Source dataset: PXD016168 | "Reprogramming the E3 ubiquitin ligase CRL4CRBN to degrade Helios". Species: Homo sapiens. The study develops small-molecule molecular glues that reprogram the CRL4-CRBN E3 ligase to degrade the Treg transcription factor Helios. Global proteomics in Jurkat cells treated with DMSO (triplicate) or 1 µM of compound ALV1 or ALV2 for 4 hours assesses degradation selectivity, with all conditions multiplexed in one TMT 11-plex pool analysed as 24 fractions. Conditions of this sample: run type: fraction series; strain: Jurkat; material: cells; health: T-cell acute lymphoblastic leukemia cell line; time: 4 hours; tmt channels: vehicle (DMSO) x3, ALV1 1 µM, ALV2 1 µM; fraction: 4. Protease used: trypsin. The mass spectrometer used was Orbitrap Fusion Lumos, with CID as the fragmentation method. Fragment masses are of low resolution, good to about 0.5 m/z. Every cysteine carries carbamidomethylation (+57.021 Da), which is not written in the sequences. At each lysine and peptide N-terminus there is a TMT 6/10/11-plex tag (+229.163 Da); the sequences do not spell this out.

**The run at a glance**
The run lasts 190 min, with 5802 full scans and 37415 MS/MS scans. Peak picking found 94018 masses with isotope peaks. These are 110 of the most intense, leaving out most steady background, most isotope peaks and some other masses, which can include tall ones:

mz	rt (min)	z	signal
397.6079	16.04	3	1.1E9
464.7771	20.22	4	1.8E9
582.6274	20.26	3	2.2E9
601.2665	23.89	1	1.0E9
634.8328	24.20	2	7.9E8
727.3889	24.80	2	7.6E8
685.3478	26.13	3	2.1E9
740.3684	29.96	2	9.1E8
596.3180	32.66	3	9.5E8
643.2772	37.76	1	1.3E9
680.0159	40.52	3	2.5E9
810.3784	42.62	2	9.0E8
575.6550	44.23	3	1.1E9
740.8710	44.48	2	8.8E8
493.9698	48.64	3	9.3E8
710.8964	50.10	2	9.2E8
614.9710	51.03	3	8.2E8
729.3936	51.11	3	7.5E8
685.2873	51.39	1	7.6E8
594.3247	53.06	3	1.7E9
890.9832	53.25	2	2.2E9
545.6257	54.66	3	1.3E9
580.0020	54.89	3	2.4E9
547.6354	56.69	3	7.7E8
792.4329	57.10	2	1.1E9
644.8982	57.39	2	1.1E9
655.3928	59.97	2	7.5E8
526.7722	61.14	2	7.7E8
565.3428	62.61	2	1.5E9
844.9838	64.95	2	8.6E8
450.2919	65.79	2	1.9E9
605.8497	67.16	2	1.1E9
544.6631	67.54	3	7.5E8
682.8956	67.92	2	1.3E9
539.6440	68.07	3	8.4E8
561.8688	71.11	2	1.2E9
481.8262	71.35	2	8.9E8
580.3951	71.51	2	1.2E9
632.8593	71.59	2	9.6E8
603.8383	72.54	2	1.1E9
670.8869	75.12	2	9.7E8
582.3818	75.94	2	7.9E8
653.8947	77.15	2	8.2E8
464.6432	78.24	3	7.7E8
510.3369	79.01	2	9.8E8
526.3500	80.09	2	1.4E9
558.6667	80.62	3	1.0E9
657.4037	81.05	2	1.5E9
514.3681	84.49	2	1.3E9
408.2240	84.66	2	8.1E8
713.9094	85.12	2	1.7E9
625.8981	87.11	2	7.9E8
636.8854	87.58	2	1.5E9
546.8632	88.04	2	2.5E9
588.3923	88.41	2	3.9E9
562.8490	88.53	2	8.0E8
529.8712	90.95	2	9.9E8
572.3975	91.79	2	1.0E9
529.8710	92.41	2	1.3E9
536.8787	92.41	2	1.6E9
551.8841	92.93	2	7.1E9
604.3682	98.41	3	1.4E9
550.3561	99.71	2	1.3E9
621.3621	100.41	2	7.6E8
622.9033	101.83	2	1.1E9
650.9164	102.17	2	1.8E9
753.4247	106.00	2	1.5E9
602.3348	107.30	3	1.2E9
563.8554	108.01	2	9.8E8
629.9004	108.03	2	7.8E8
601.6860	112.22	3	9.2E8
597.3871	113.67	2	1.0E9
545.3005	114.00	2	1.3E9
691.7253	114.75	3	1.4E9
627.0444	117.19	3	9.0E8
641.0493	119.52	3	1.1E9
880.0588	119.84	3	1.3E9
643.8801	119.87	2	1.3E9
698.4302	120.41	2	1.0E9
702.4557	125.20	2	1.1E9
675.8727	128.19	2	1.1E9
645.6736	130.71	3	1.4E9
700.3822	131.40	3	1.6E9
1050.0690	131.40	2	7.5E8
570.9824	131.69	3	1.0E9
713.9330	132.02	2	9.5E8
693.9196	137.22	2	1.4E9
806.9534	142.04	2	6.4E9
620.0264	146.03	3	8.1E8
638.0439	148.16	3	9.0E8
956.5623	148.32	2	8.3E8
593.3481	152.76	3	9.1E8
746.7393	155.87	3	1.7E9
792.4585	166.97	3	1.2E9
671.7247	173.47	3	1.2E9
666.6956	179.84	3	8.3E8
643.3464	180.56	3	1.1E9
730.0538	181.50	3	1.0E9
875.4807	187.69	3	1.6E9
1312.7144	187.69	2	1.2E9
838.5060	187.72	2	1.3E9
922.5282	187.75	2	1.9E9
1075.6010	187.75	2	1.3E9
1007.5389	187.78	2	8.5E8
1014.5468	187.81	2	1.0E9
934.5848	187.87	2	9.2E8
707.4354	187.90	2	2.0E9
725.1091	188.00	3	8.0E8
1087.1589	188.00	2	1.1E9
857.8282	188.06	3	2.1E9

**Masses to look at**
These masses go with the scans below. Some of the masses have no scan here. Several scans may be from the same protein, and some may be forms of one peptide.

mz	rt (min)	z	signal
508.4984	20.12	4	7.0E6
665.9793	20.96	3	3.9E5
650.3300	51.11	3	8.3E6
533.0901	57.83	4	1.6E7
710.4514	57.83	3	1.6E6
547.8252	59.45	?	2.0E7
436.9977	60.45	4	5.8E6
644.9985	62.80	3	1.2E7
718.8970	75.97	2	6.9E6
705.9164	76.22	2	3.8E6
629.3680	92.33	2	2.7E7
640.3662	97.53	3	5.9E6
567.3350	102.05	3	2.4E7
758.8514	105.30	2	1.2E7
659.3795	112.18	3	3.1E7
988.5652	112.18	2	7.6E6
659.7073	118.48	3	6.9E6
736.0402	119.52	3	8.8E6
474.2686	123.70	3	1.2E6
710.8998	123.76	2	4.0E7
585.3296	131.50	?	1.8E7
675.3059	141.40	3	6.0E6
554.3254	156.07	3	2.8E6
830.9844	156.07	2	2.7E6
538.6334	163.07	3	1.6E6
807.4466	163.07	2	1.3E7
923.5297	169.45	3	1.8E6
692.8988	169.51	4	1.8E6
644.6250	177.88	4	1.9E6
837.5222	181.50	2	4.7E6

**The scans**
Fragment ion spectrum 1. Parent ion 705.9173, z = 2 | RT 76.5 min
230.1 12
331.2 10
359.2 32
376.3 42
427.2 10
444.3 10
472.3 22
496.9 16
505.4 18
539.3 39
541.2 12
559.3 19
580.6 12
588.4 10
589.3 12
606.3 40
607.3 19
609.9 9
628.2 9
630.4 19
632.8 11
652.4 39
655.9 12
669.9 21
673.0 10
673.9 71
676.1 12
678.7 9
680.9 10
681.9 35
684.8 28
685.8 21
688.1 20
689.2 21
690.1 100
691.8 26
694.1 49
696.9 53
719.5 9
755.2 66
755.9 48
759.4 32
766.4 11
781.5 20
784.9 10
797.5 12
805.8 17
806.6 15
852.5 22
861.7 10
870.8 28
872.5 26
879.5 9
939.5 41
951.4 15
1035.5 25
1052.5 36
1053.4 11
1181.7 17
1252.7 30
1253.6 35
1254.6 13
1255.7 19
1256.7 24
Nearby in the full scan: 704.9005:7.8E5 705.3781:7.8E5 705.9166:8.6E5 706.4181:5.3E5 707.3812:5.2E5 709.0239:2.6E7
Peaks accounted for:
376.3,y1+
539.3,y2+
652.4,y3+
781.5,y4+
852.5,y5+
939.5,y6+
1052.5,y7+
359.2,b1+
472.3,b2+
559.3,b3+
630.4,b4+
759.4,b5+
872.5,b6+
1035.5,b7+
541.2,b3-H2O+
331.2,a1+
444.3,a2+
696.9,precursor-H2O++
1053.4,y7+ M+1
Ranked matches:
#1 EISAELYK (0.99)
Source protein: Centrosome-associated protein 350 (CEP350, Q5VT06)

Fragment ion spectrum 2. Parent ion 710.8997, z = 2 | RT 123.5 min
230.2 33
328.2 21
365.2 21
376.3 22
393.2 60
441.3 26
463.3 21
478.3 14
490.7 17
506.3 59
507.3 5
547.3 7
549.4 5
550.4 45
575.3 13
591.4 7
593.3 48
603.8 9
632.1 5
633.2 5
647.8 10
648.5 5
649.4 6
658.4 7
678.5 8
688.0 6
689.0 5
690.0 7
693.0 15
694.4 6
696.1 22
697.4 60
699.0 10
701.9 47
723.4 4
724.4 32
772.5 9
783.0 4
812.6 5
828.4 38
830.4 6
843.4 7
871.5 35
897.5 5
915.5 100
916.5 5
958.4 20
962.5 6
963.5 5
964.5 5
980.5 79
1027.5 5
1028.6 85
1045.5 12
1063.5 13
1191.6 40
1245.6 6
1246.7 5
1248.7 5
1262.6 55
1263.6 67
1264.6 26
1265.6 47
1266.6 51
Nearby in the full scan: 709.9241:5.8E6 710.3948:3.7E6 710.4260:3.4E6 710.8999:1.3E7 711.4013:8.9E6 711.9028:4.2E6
Peaks accounted for:
376.3,y1+
463.3,y2+
550.4,y3+
697.4,y4+
828.4,y5+
915.5,y6+
1028.6,y7+
393.2,b1+
506.3,b2+
593.3,b3+
724.4,b4+
871.5,b5+
958.4,b6+
1045.5,b7+
897.5,y6-H2O+
575.3,b3-H2O+
1027.5,b7-H2O+
365.2,a1+
478.3,a2+
843.4,a5+
701.9,precursor-H2O++
507.3,b2+ M+1
916.5,y6+ M+1
Ranked matches:
#1 YLSMFSSK (0.99)
Source protein: Coronin-1A (CORO1A, P31146)

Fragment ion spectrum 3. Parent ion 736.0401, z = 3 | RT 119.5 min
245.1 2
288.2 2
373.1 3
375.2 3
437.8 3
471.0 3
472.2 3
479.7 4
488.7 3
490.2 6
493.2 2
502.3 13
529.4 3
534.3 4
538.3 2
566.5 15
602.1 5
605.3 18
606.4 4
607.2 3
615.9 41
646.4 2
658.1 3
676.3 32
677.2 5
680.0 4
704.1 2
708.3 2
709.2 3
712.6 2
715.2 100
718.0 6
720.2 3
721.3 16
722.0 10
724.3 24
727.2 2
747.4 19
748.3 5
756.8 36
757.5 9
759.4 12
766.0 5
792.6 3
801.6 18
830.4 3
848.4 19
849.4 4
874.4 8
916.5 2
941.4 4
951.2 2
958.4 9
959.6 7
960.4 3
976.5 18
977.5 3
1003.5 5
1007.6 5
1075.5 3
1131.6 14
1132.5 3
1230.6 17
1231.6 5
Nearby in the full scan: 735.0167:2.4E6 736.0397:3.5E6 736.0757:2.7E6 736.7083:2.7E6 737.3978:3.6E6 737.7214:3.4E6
Peaks accounted for:
288.2,y2+
375.2,y3+
490.2,y4+
605.3,y5+
676.3,y6+
747.4,y7+
848.4,y8+
976.5,y9+
488.7,y9++
1075.5,y10+
538.3,y10++
724.3,y13++
646.4,b4+
759.4,b5+
874.4,b6+
1003.5,b7+
502.3,b7++
1131.6,b8+
566.5,b8++
1230.6,b9+
615.9,b9++
680.0,b10++
766.0,b12++
801.6,b13++
916.5,b15++
830.4,y8-H2O+
958.4,y9-H2O+
721.3,b11-H2O++
756.8,b12-H2O++
606.4,y5+ M+1
677.2,y6+ M+1
748.3,y7+ M+1
849.4,y8+ M+1
977.5,y9+ M+1
1132.5,b8+ M+1
1231.6,b9+ M+1
Ranked matches:
#1 IESSIDEQVQTAADDSLR (0.99)
Source protein: Centrosome-associated protein 350 (CEP350, Q5VT06)

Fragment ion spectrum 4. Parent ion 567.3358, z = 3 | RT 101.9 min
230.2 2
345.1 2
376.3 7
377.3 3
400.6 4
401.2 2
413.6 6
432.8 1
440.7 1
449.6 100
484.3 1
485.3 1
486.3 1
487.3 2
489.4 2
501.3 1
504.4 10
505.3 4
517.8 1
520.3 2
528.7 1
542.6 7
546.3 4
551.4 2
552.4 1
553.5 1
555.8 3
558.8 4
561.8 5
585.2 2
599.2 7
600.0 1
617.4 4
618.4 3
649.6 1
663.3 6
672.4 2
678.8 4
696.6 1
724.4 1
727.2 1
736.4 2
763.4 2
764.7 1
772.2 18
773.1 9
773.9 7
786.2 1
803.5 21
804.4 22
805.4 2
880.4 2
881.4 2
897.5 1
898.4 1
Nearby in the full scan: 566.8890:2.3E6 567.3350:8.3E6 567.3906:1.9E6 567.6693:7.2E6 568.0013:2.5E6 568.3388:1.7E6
Peaks accounted for:
376.3,y1+
504.4,y2+
617.4,y3+
803.5,y4+
449.6,b6++
487.3,y2-NH3+
377.3,y1+ M+1
505.3,y2+ M+1
Ranked matches:
#1 DRPLADWLQK (0.99)
Source protein: Phosphatidylinositol 4-phosphate 3-kinase C2 domain-containing subunit beta (PIK3C2B, O00750)

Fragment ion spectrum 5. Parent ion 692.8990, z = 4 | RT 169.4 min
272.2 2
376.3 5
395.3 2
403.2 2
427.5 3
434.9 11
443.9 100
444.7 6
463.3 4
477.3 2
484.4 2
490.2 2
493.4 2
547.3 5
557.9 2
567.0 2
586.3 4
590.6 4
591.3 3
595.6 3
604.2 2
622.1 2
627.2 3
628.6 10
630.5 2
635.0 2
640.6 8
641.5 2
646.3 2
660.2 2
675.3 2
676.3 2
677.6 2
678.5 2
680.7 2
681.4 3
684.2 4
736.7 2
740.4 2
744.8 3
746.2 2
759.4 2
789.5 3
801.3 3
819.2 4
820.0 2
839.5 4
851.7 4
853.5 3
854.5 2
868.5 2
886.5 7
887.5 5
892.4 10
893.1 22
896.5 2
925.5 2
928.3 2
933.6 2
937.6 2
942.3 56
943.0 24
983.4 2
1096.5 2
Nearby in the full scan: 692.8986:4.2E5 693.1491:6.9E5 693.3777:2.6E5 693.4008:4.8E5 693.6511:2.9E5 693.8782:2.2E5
Peaks accounted for:
376.3,y1+
463.3,y2+
789.5,y5+
395.3,y5++
886.5,y6+
443.9,y6++
493.4,y7++
853.5,b6+
640.6,b10++
892.4,b14++
942.3,b15++
868.5,y6-H2O+
434.9,y6-H2O++
854.5,b6+ M+1
887.5,y6+ M+1
Ranked matches:
#1 PVSQLVAQQVTQQFVPPTQSK (0.99)
Source protein: YY1-associated factor 2 (YAF2, Q8IY57)

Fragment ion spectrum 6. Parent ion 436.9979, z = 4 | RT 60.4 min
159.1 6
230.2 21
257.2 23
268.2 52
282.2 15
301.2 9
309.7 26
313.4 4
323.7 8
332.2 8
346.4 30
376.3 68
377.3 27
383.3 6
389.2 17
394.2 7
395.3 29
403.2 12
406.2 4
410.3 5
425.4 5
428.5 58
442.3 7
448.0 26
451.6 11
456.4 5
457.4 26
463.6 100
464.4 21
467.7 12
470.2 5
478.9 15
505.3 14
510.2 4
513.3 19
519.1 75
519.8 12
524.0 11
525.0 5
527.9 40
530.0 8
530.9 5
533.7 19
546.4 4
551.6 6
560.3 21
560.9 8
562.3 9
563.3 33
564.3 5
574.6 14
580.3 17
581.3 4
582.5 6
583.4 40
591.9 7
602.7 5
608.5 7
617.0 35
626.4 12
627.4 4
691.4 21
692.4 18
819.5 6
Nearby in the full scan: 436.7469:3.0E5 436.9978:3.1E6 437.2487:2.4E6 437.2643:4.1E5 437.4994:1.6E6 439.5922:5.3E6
Peaks accounted for:
376.3,y1+
513.3,y2+
257.2,y2++
626.4,y3+
395.3,y4++
463.6,y5++
309.7,y5+++
527.9,y6++
591.9,y7++
563.3,b2+
691.4,b3+
819.5,b4+
410.3,b4++
478.9,b5++
560.3,b6++
617.0,b7++
159.1,imm W
564.3,b2+ M+1
627.4,y3+ M+1
Ranked matches:
#1 FWQQHYLHK (0.99)
Source protein: Short transient receptor potential channel 4-associated protein (TRPC4AP, Q8TEL6)

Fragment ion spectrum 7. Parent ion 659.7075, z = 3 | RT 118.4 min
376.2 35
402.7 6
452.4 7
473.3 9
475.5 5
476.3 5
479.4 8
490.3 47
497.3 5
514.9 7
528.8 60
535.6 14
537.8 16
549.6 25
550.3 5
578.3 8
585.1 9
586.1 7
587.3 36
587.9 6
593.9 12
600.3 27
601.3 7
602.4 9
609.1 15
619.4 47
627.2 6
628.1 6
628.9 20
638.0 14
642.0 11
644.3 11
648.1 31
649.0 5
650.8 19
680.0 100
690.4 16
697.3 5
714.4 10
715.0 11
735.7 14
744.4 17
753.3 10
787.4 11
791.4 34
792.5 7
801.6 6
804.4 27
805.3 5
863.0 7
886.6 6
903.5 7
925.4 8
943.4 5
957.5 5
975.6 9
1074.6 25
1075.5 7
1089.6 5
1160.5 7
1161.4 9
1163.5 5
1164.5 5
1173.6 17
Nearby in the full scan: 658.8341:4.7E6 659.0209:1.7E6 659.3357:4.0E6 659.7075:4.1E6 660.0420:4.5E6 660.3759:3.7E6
Peaks accounted for:
376.2,y1+
490.3,y2+
619.4,y3+
690.4,y4+
804.4,y5+
402.7,y5++
903.5,y6+
452.4,y6++
1089.6,y8+
593.9,y9++
791.4,b5+
975.6,b7+
1074.6,b8+
537.8,b8++
1173.6,b9+
587.3,b9++
644.3,b10++
680.0,b11++
744.4,b12++
801.6,b13++
473.3,y2-NH3+
602.4,y3-NH3+
787.4,y5-NH3+
957.5,b7-H2O+
479.4,b7-H2O++
528.8,b8-H2O++
578.3,b9-H2O++
805.3,y5+ M+1
1075.5,b8+ M+1
Ranked matches:
#1 LIN[Deamidated]GYPSVVNAENK (0.90)
Source protein: PAX3- and PAX7-binding protein 1 (PAXBP1, Q9Y5B6)

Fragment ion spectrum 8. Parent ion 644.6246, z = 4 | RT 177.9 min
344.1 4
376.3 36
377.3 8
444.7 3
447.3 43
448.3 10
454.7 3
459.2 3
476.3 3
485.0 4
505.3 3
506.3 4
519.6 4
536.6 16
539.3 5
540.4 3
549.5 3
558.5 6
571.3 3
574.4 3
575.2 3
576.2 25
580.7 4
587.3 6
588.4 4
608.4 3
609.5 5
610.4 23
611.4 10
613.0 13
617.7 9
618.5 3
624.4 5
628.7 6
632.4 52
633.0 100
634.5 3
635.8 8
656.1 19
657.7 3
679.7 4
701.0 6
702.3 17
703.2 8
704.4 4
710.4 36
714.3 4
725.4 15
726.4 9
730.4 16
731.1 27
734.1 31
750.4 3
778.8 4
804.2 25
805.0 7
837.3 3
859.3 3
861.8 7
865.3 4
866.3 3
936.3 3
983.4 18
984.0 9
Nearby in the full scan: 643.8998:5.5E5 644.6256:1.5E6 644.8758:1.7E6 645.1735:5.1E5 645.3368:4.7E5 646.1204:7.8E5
Peaks accounted for:
376.3,y1+
447.3,y2+
610.4,y3+
725.4,y4+
576.2,b8++
632.4,b9++
730.4,b11++
804.2,b12++
983.4,b15++
377.3,y1+ M+1
448.3,y2+ M+1
611.4,y3+ M+1
726.4,y4+ M+1
Ranked matches:
#1 RPILQSLLLPVM[Oxidation]DQDYAK at M+1 (0.99)
Source protein: ER membrane protein complex subunit 1 (EMC1, Q8N766)

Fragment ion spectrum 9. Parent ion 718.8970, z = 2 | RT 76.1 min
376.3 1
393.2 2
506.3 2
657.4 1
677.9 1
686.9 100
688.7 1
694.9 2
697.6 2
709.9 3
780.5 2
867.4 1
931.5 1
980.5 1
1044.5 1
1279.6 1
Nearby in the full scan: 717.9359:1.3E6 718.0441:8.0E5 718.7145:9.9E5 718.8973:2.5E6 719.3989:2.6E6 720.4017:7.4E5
Against scan 2, this peptide measures about 15.99 Da heavier. Recurring here: scan 2's b1+, b2+, y1+ and y4+.
Peaks accounted for:
376.3,y1+
697.6,y4+
393.2,b1+
506.3,b2+
709.9,precursor-H2O++
Ranked matches:
#1 YLSM[Oxidation]FSSK (0.90)
Source protein: Coronin-1A (CORO1A, P31146)

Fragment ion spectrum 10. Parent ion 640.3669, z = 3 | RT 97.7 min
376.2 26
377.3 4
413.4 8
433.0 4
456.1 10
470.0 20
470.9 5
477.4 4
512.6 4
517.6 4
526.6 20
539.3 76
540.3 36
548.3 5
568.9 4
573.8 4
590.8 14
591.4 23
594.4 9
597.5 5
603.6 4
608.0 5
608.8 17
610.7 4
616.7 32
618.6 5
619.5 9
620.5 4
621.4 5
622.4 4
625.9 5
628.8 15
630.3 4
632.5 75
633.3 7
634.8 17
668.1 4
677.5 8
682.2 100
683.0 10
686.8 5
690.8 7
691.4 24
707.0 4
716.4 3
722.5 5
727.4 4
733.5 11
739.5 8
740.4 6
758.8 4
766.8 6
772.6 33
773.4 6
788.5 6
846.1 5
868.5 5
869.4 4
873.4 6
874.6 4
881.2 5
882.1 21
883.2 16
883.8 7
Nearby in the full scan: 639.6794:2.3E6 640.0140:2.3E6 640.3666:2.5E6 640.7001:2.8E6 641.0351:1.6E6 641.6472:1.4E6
Peaks accounted for:
376.2,y1+
539.3,y2+
739.5,y4+
868.5,y5+
413.4,b5++
470.0,b6++
590.8,b8++
772.6,b11++
632.5,b9-H2O++
526.6,b7++ or y11+++
377.3,y1+ M+1
540.3,y2+ M+1
869.4,y5+ M+1
Ranked matches:
#1 IHGCQILETVYK (0.55)
Source protein: Gamma-tubulin complex component 4 (TUBGCP4, Q9UGJ1), if the peptide is right

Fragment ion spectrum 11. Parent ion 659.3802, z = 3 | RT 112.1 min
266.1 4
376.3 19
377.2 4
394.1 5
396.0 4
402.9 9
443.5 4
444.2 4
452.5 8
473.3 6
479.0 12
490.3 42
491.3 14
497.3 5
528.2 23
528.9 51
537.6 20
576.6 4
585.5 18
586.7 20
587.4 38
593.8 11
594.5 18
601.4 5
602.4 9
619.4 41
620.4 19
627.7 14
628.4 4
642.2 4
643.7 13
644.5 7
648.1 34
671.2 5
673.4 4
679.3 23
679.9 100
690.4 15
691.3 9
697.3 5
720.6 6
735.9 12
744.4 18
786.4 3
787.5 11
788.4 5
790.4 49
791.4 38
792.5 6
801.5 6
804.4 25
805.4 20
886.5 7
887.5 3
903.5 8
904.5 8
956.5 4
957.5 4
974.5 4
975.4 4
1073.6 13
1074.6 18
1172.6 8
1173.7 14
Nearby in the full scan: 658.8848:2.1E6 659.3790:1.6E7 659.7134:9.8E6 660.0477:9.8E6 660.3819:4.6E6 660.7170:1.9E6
Compared with scan 7, this peptide measures about 0.98 Da lighter. Shared peaks include scan 7's y1+, y2+, y3+, y4+, y5+, y5++, y6+ and y9++.
Peaks accounted for:
376.3,y1+
490.3,y2+
619.4,y3+
690.4,y4+
804.4,y5+
402.9,y5++
903.5,y6+
593.8,y9++
790.4,b5+
974.5,b7+
1073.6,b8+
537.6,b8++
1172.6,b9+
586.7,b9++
643.7,b10++
679.3,b11++
473.3,y2-NH3+
601.4,y3-H2O+
602.4,y3-NH3+
673.4,y4-NH3+
786.4,y5-H2O+
787.5,y5-NH3+
886.5,y6-NH3+
956.5,b7-H2O+
479.0,b7-H2O++
377.2,y1+ M+1
491.3,y2+ M+1
620.4,y3+ M+1
691.3,y4+ M+1
788.4,y5-NH3+ M+1
Ranked matches:
#1 LINGYPSVVNAENK (0.99)
Source protein: PAX3- and PAX7-binding protein 1 (PAXBP1, Q9Y5B6)

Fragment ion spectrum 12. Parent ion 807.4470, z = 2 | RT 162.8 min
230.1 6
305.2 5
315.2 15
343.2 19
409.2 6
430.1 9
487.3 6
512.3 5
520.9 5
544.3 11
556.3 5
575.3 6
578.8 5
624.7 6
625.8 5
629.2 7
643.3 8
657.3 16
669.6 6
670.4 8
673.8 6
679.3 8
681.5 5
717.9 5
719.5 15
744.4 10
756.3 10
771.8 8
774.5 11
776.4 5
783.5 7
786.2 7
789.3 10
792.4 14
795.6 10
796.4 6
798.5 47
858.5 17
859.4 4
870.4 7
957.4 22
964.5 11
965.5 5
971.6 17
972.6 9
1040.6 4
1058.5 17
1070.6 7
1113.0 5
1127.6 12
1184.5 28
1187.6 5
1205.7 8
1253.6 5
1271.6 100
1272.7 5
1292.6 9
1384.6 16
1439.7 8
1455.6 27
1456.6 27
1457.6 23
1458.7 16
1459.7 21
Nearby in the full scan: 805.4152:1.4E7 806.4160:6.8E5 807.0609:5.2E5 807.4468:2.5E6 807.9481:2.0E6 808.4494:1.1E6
Peaks accounted for:
409.2,y3+
556.3,y4+
643.3,y5+
756.3,y6+
870.4,y7+
957.4,y8+
1070.6,y9+
1127.6,y10+
1184.5,y11+
1271.6,y12+
343.2,b1+
430.1,b2+
487.3,b3+
544.3,b4+
657.3,b5+
744.4,b6+
858.5,b7+
971.6,b8+
1058.5,b9+
1205.7,b10+
1292.6,b11+
1439.7,b12+
305.2,y2-NH3+
1253.6,y12-H2O+
1040.6,b9-H2O+
1187.6,b10-H2O+
315.2,a1+
798.5,precursor-H2O++
859.4,b7+ M+1
972.6,b8+ M+1
1272.7,y12+ M+1
Ranked matches:
#1 ISGGLSNLSFSFR (0.99)
Source protein: Methionine synthase (MTR, Q99707)

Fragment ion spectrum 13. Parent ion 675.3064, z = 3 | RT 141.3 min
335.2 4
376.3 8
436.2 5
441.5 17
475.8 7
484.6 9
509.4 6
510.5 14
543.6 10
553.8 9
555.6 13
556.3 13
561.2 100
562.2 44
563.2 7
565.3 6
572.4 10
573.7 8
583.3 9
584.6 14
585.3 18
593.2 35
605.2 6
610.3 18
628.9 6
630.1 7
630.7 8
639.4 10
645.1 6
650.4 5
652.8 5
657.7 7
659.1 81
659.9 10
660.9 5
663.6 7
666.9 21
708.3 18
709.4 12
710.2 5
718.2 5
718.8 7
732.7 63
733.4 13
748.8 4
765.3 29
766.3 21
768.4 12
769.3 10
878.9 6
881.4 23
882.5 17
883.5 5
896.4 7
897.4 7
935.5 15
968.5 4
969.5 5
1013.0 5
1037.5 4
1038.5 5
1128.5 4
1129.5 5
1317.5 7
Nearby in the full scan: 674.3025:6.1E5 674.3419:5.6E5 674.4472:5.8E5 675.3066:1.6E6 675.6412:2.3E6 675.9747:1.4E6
Peaks accounted for:
335.2,y2+
561.2,y4+
708.3,y5+
765.3,y6+
896.4,y7+
572.4,y9++
628.9,y10++
605.2,b4+
768.4,b5+
881.4,b6+
441.5,b6++
968.5,b7+
484.6,b7++
1128.5,b8+
630.7,b9++
659.1,b10++
732.7,b11++
475.8,b7-H2O++
562.2,y4+ M+1
882.5,b6+ M+1
Ranked matches:
#1 NGGFYLSCMGFPECR (0.99)
Source protein: DNA topoisomerase 3-alpha (TOP3A, Q13472)

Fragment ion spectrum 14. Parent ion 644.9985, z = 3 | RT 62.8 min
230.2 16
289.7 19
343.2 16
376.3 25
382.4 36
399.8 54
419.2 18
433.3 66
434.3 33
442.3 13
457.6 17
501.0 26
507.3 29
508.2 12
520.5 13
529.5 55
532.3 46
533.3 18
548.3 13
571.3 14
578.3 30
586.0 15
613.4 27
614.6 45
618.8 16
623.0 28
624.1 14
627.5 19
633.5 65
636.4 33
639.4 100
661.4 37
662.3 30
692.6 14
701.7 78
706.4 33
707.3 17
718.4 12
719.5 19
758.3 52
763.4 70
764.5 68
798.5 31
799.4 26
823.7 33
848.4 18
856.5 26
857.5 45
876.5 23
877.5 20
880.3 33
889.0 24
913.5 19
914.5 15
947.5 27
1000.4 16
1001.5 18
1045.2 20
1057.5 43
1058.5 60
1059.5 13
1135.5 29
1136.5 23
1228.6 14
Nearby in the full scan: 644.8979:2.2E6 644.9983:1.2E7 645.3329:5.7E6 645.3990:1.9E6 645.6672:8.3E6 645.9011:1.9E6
Peaks accounted for:
419.2,y3+
532.3,y4+
661.4,y5+
798.5,y6+
399.8,y6++
913.5,y7+
457.6,y7++
1000.4,y8+
501.0,y8++
1057.5,y9+
529.5,y9++
586.0,y10++
614.6,y11++
507.3,b2+
578.3,b3+
706.4,b4+
763.4,b5+
876.5,b6+
1135.5,b9+
701.7,b11++
758.3,b12++
823.7,b13++
880.3,b14++
508.2,b2+ M+1
533.3,y4+ M+1
707.3,b4+ M+1
1136.5,b9+ M+1
Ranked matches:
#1 YNAQGLGSDHELMLR (0.99)
Source protein: Pyridine nucleotide-disulfide oxidoreductase domain-containing protein 1 (PYROXD1, Q8WU10)

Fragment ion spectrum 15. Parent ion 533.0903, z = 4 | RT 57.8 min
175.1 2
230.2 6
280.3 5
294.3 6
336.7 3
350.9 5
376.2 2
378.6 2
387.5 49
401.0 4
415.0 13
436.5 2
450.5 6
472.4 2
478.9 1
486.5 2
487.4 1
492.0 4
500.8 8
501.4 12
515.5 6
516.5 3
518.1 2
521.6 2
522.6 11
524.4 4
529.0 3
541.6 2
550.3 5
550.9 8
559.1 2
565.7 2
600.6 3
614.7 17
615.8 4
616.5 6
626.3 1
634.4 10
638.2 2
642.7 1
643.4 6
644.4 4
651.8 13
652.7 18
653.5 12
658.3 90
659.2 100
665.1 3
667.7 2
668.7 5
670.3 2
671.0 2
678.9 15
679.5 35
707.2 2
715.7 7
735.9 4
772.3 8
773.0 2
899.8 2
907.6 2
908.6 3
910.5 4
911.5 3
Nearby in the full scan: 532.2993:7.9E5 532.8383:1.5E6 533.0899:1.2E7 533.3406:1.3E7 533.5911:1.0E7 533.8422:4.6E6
Peaks accounted for:
387.5,y4++
651.8,y9++
715.7,y10++
772.3,y11++
415.0,b3++
500.8,b5++
550.3,b6++
614.7,b7++
678.9,b8++
652.7,b11+++
Ranked matches:
#1 KLQATVQELQKR (0.99)
Source protein: Coronin-1A (CORO1A, P31146)

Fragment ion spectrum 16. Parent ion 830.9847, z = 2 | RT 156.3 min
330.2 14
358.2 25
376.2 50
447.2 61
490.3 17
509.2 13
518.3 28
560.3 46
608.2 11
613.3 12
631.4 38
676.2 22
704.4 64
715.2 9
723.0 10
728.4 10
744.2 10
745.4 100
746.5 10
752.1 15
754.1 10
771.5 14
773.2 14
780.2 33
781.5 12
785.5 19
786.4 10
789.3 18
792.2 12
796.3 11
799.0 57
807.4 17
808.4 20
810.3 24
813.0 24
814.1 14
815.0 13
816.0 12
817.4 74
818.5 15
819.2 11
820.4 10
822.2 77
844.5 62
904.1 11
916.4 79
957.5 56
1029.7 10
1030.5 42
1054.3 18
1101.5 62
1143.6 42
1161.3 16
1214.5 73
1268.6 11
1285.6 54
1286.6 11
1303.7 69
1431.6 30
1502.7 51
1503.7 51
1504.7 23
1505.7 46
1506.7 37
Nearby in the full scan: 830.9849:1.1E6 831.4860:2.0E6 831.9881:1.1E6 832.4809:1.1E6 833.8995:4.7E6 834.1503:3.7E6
Peaks accounted for:
376.2,y1+
447.2,y2+
560.3,y3+
631.4,y4+
745.4,y5+
844.5,y6+
957.5,y7+
1143.6,y8+
1303.7,y9+
518.3,b2+
704.4,b3+
817.4,b4+
916.4,b5+
1030.5,b6+
1101.5,b7+
1214.5,b8+
1285.6,b9+
613.3,y4-H2O+
728.4,y5-NH3+
1268.6,b9-NH3+
330.2,a1+
490.3,a2+
676.2,a3+
789.3,a4+
358.2,b1+ or y1-H2O+
822.2,precursor-H2O++
746.5,y5+ M+1
818.5,b4+ M+1
Ranked matches:
#1 QCWLVNALAK (0.99)
Source protein: Phosphatidylinositol 4-phosphate 3-kinase C2 domain-containing subunit beta (PIK3C2B, O00750)

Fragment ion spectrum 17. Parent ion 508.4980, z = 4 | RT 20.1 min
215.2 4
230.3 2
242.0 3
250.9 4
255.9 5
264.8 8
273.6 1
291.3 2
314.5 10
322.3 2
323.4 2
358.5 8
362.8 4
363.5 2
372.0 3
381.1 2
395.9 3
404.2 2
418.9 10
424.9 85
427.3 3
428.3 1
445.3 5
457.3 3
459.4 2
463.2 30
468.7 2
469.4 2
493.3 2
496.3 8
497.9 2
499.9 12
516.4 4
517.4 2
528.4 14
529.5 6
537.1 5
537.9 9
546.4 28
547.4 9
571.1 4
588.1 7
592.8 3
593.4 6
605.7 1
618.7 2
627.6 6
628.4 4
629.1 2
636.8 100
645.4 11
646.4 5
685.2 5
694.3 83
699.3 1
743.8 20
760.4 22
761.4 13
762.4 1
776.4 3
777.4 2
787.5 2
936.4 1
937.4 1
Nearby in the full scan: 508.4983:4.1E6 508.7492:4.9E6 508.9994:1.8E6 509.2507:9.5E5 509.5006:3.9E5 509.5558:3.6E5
Peaks accounted for:
516.4,y4+
776.4,y6+
588.1,y9++
636.8,y10++
424.9,y10+++
694.3,y11++
463.2,y11+++
743.8,y12++
496.3,y12+++
445.3,b2+
546.4,b3+
645.4,b4+
760.4,b5+
427.3,b2-H2O+
528.4,b3-H2O+
428.3,b2-H2O+ M+1
517.4,y4+ M+1
529.5,b3-H2O+ M+1
547.4,b3+ M+1
646.4,b4+ M+1
761.4,b5+ M+1
Ranked matches:
#1 QSTVDPTHCPYGHFR (0.99)
Source protein: Protein O-mannose kinase (POMK, Q9H5K3)

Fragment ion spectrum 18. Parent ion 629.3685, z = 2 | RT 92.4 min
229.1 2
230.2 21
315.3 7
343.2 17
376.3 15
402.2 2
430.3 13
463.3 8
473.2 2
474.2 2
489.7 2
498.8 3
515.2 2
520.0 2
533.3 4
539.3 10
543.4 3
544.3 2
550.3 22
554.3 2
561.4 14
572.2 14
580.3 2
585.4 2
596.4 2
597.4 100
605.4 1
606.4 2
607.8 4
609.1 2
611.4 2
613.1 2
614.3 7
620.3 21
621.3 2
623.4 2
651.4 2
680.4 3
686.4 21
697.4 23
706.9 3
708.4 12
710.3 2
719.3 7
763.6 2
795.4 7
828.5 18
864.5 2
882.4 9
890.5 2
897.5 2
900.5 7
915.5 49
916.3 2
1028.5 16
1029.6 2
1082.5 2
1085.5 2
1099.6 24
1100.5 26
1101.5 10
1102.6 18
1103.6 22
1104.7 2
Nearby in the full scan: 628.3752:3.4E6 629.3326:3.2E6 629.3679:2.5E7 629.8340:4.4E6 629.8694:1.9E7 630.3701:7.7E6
Compared with scan 2, the neutral mass is about 163.06 Da lighter. Shared peaks include that scan's y1+, y2+, y3+, y4+, y5+ and y6+. Shifted by that mass: that scan's b2+ to 343.2 (b1+ here), b3+ to 430.3 (b2+ here), b4+ to 561.4 (b3+ here), b5+ to 708.4 (b4+ here), b6+ to 795.4 (b5+ here).
Peaks accounted for:
376.3,y1+
463.3,y2+
550.3,y3+
697.4,y4+
828.5,y5+
915.5,y6+
343.2,b1+
430.3,b2+
561.4,b3+
708.4,b4+
795.4,b5+
882.4,b6+
897.5,y6-H2O+
543.4,b3-H2O+
864.5,b6-H2O+
315.3,a1+
620.3,precursor-H2O++
916.3,y6+ M+1
Ranked matches:
#1 LSMFSSK (0.99)
Source protein: Coronin-1A (CORO1A, P31146)

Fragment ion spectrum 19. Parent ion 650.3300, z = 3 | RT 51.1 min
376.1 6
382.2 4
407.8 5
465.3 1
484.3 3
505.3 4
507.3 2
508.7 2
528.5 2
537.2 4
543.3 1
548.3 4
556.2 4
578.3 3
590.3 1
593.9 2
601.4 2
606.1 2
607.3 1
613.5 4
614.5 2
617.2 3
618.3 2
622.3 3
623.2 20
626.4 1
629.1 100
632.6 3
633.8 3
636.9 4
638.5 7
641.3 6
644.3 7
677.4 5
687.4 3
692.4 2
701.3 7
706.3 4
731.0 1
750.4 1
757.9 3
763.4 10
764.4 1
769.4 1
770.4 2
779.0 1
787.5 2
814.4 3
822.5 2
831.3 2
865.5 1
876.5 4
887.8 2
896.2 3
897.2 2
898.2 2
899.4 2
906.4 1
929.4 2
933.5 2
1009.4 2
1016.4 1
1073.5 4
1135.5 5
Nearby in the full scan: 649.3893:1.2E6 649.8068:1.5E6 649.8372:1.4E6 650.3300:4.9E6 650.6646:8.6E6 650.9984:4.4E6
Relative to scan 14, the neutral mass is about 15.99 Da heavier. Recurring here: that scan's b2+, b3+, b4+, b5+, b6+, b9+, b11++ and b12++. Shifted by that mass: that scan's y4+ to 548.3, y5+ to 677.4, y6+ to 814.4, y7+ to 929.4, y8+ to 1016.4.
Peaks accounted for:
548.3,y4+
677.4,y5+
814.4,y6+
929.4,y7+
1016.4,y8+
508.7,y8++
1073.5,y9+
537.2,y9++
593.9,y10++
622.3,y11++
507.3,b2+
578.3,b3+
706.3,b4+
763.4,b5+
876.5,b6+
933.5,b7+
1135.5,b9+
636.9,b10++
701.3,b11++
757.9,b12++
764.4,b5+ M+1
Ranked matches:
#1 YNAQGLGSDHELM[Oxidation]LR (0.99)
Source protein: Pyridine nucleotide-disulfide oxidoreductase domain-containing protein 1 (PYROXD1, Q8WU10)

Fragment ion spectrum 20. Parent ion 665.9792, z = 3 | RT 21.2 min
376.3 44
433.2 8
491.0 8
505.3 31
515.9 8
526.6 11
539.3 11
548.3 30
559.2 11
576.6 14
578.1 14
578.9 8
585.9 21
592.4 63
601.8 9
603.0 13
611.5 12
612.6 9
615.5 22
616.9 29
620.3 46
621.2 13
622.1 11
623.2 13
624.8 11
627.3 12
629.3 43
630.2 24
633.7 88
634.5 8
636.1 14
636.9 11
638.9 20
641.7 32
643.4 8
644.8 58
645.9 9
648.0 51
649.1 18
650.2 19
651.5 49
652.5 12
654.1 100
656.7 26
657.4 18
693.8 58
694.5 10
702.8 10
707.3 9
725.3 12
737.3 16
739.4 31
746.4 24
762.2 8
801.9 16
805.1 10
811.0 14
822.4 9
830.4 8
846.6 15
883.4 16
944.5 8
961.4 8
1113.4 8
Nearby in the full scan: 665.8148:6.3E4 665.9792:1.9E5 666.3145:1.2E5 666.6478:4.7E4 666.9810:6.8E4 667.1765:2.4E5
Peaks accounted for:
376.3,y1+
505.3,y2+
592.4,y3+
739.4,y4+
883.4,y6+
515.9,y7++
559.2,y8++
491.0,b3+
578.1,b4+
707.3,b5+
822.4,b6+
1113.4,b9+
585.9,b10++
629.3,b11++
702.8,b12++
746.4,b13++
811.0,b14++
433.2,y6-H2O++
548.3,b9-H2O++
620.3,b11-H2O++
693.8,b12-H2O++
801.9,b14-H2O++
Ranked matches:
#1 SSSSEDGSM[Oxidation]GSFSEK (0.99)
Source protein: ER membrane protein complex subunit 1 (EMC1, Q8N766)

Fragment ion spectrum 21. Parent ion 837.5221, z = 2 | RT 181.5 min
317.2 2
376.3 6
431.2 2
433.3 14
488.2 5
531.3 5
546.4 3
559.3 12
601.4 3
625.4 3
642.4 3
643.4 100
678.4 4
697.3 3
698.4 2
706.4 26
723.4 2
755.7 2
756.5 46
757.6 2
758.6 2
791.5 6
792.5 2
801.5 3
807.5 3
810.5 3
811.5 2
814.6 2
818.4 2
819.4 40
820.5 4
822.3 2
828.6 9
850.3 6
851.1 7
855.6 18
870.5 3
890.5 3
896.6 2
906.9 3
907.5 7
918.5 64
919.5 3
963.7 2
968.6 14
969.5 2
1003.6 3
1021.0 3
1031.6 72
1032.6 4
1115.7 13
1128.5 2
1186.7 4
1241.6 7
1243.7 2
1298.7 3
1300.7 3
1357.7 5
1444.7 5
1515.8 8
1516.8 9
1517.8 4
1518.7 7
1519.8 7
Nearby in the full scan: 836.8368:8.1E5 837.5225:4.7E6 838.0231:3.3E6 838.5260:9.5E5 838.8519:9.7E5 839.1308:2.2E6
Peaks accounted for:
376.3,y1+
433.3,y2+
546.4,y3+
643.4,y4+
756.5,y5+
855.6,y6+
968.6,y7+
1115.7,y8+
1186.7,y9+
1300.7,y11+
1357.7,y12+
317.2,b1+
431.2,b3+
488.2,b4+
559.3,b5+
706.4,b6+
819.4,b7+
918.5,b8+
1031.6,b9+
1241.6,b11+
1298.7,b12+
625.4,y4-H2O+
801.5,b7-H2O+
531.3,a5+
678.4,a6+
890.5,a8+
1003.6,a9+
828.6,precursor-H2O++
757.6,y5+ M+1
820.5,b7+ M+1
919.5,b8+ M+1
969.5,y7+ M+1
1032.6,b9+ M+1
Ranked matches:
#1 SGGGAFLVLPLGK (0.99)
Source protein: Coronin-1A (CORO1A, P31146)

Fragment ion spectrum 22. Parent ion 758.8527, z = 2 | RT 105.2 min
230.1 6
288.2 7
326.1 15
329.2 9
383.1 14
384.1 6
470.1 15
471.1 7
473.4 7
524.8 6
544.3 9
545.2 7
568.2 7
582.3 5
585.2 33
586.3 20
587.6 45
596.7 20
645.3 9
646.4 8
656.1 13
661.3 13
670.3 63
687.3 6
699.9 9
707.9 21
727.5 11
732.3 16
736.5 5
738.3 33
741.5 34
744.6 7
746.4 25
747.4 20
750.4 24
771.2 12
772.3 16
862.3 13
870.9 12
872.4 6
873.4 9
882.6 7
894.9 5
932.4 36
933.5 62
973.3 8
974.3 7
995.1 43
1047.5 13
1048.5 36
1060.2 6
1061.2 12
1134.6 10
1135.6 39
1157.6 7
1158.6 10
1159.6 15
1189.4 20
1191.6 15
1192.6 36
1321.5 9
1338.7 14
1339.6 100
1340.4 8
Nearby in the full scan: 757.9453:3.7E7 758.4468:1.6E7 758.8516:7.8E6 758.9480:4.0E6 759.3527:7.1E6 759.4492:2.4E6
Peaks accounted for:
326.1,y2+
383.1,y3+
470.1,y4+
585.2,y5+
771.2,y6+
872.4,y7+
973.3,y8+
329.2,b1+
544.3,b3+
645.3,b4+
746.4,b5+
932.4,b6+
1047.5,b7+
1134.6,b8+
1191.6,b9+
1338.7,b10+
1321.5,b10-NH3+
Ranked matches:
#1 VSQTTWDSGFC (0.99)
Source protein: Coronin-1A (CORO1A, P31146)

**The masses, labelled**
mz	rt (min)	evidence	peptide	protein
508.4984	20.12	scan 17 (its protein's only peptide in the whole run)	QSTVDPTHCPYGHFR	POMK (rests on one peptide)
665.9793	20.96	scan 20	SSSSEDGSM[Oxidation]GSFSEK	EMC1
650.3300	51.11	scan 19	YNAQGLGSDHELM[Oxidation]LR	PYROXD1
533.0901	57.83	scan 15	KLQATVQELQKR	CORO1A
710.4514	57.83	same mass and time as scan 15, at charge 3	KLQATVQELQKR	CORO1A
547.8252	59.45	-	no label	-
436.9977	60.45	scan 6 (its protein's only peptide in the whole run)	FWQQHYLHK	TRPC4AP (rests on one peptide)
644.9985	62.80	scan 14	YNAQGLGSDHELMLR	PYROXD1
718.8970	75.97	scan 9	YLSM[Oxidation]FSSK	CORO1A
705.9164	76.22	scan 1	EISAELYK	CEP350
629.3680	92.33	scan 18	LSMFSSK	CORO1A
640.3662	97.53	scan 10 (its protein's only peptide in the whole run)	IHGCQILETVYK (uncertain)	TUBGCP4, if the peptide is right (rests on one peptide)
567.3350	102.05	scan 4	DRPLADWLQK	PIK3C2B
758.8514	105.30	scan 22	VSQTTWDSGFC	CORO1A
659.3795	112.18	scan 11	LINGYPSVVNAENK	PAXBP1
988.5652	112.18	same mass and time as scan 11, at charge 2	LINGYPSVVNAENK	PAXBP1
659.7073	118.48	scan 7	LIN[Deamidated]GYPSVVNAENK	PAXBP1
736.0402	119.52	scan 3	IESSIDEQVQTAADDSLR	CEP350
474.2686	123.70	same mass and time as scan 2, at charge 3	YLSMFSSK	CORO1A
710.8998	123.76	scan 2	YLSMFSSK	CORO1A
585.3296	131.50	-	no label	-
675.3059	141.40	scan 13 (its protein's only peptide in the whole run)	NGGFYLSCMGFPECR	TOP3A (rests on one peptide)
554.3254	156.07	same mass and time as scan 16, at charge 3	QCWLVNALAK	PIK3C2B
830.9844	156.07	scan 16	QCWLVNALAK	PIK3C2B
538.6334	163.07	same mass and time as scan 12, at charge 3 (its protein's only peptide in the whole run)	ISGGLSNLSFSFR	MTR (rests on one peptide)
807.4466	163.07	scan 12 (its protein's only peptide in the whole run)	ISGGLSNLSFSFR	MTR (rests on one peptide)
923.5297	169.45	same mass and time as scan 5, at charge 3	PVSQLVAQQVTQQFVPPTQSK	YAF2
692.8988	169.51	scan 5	PVSQLVAQQVTQQFVPPTQSK	YAF2
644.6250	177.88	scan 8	RPILQSLLLPVM[Oxidation]DQDYAK at M+1	EMC1
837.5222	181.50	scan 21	SGGGAFLVLPLGK	CORO1A

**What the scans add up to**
- Scans 1 and 3: 2 peptides of Centrosome-associated protein 350 (CEP350, Q5VT06). These scans cover residues 1569-1586 and 2387-2394 of its 3117 residues.
- Scans 2, 9, 15, 18, 21 and 22: 5 peptides of Coronin-1A (CORO1A, P31146). These scans cover residues 30-40, 54-66, 306-313 and 439-450 of its 461 residues.
- Scans 4 and 16: 2 peptides of Phosphatidylinositol 4-phosphate 3-kinase C2 domain-containing subunit beta (PIK3C2B, O00750). These scans cover residues 993-1002 and 1153-1162 of its 1634 residues.
- Scans 8 and 20: 2 peptides of ER membrane protein complex subunit 1 (EMC1, Q8N766). These scans cover residues 345-359 and 621-638 of its 993 residues.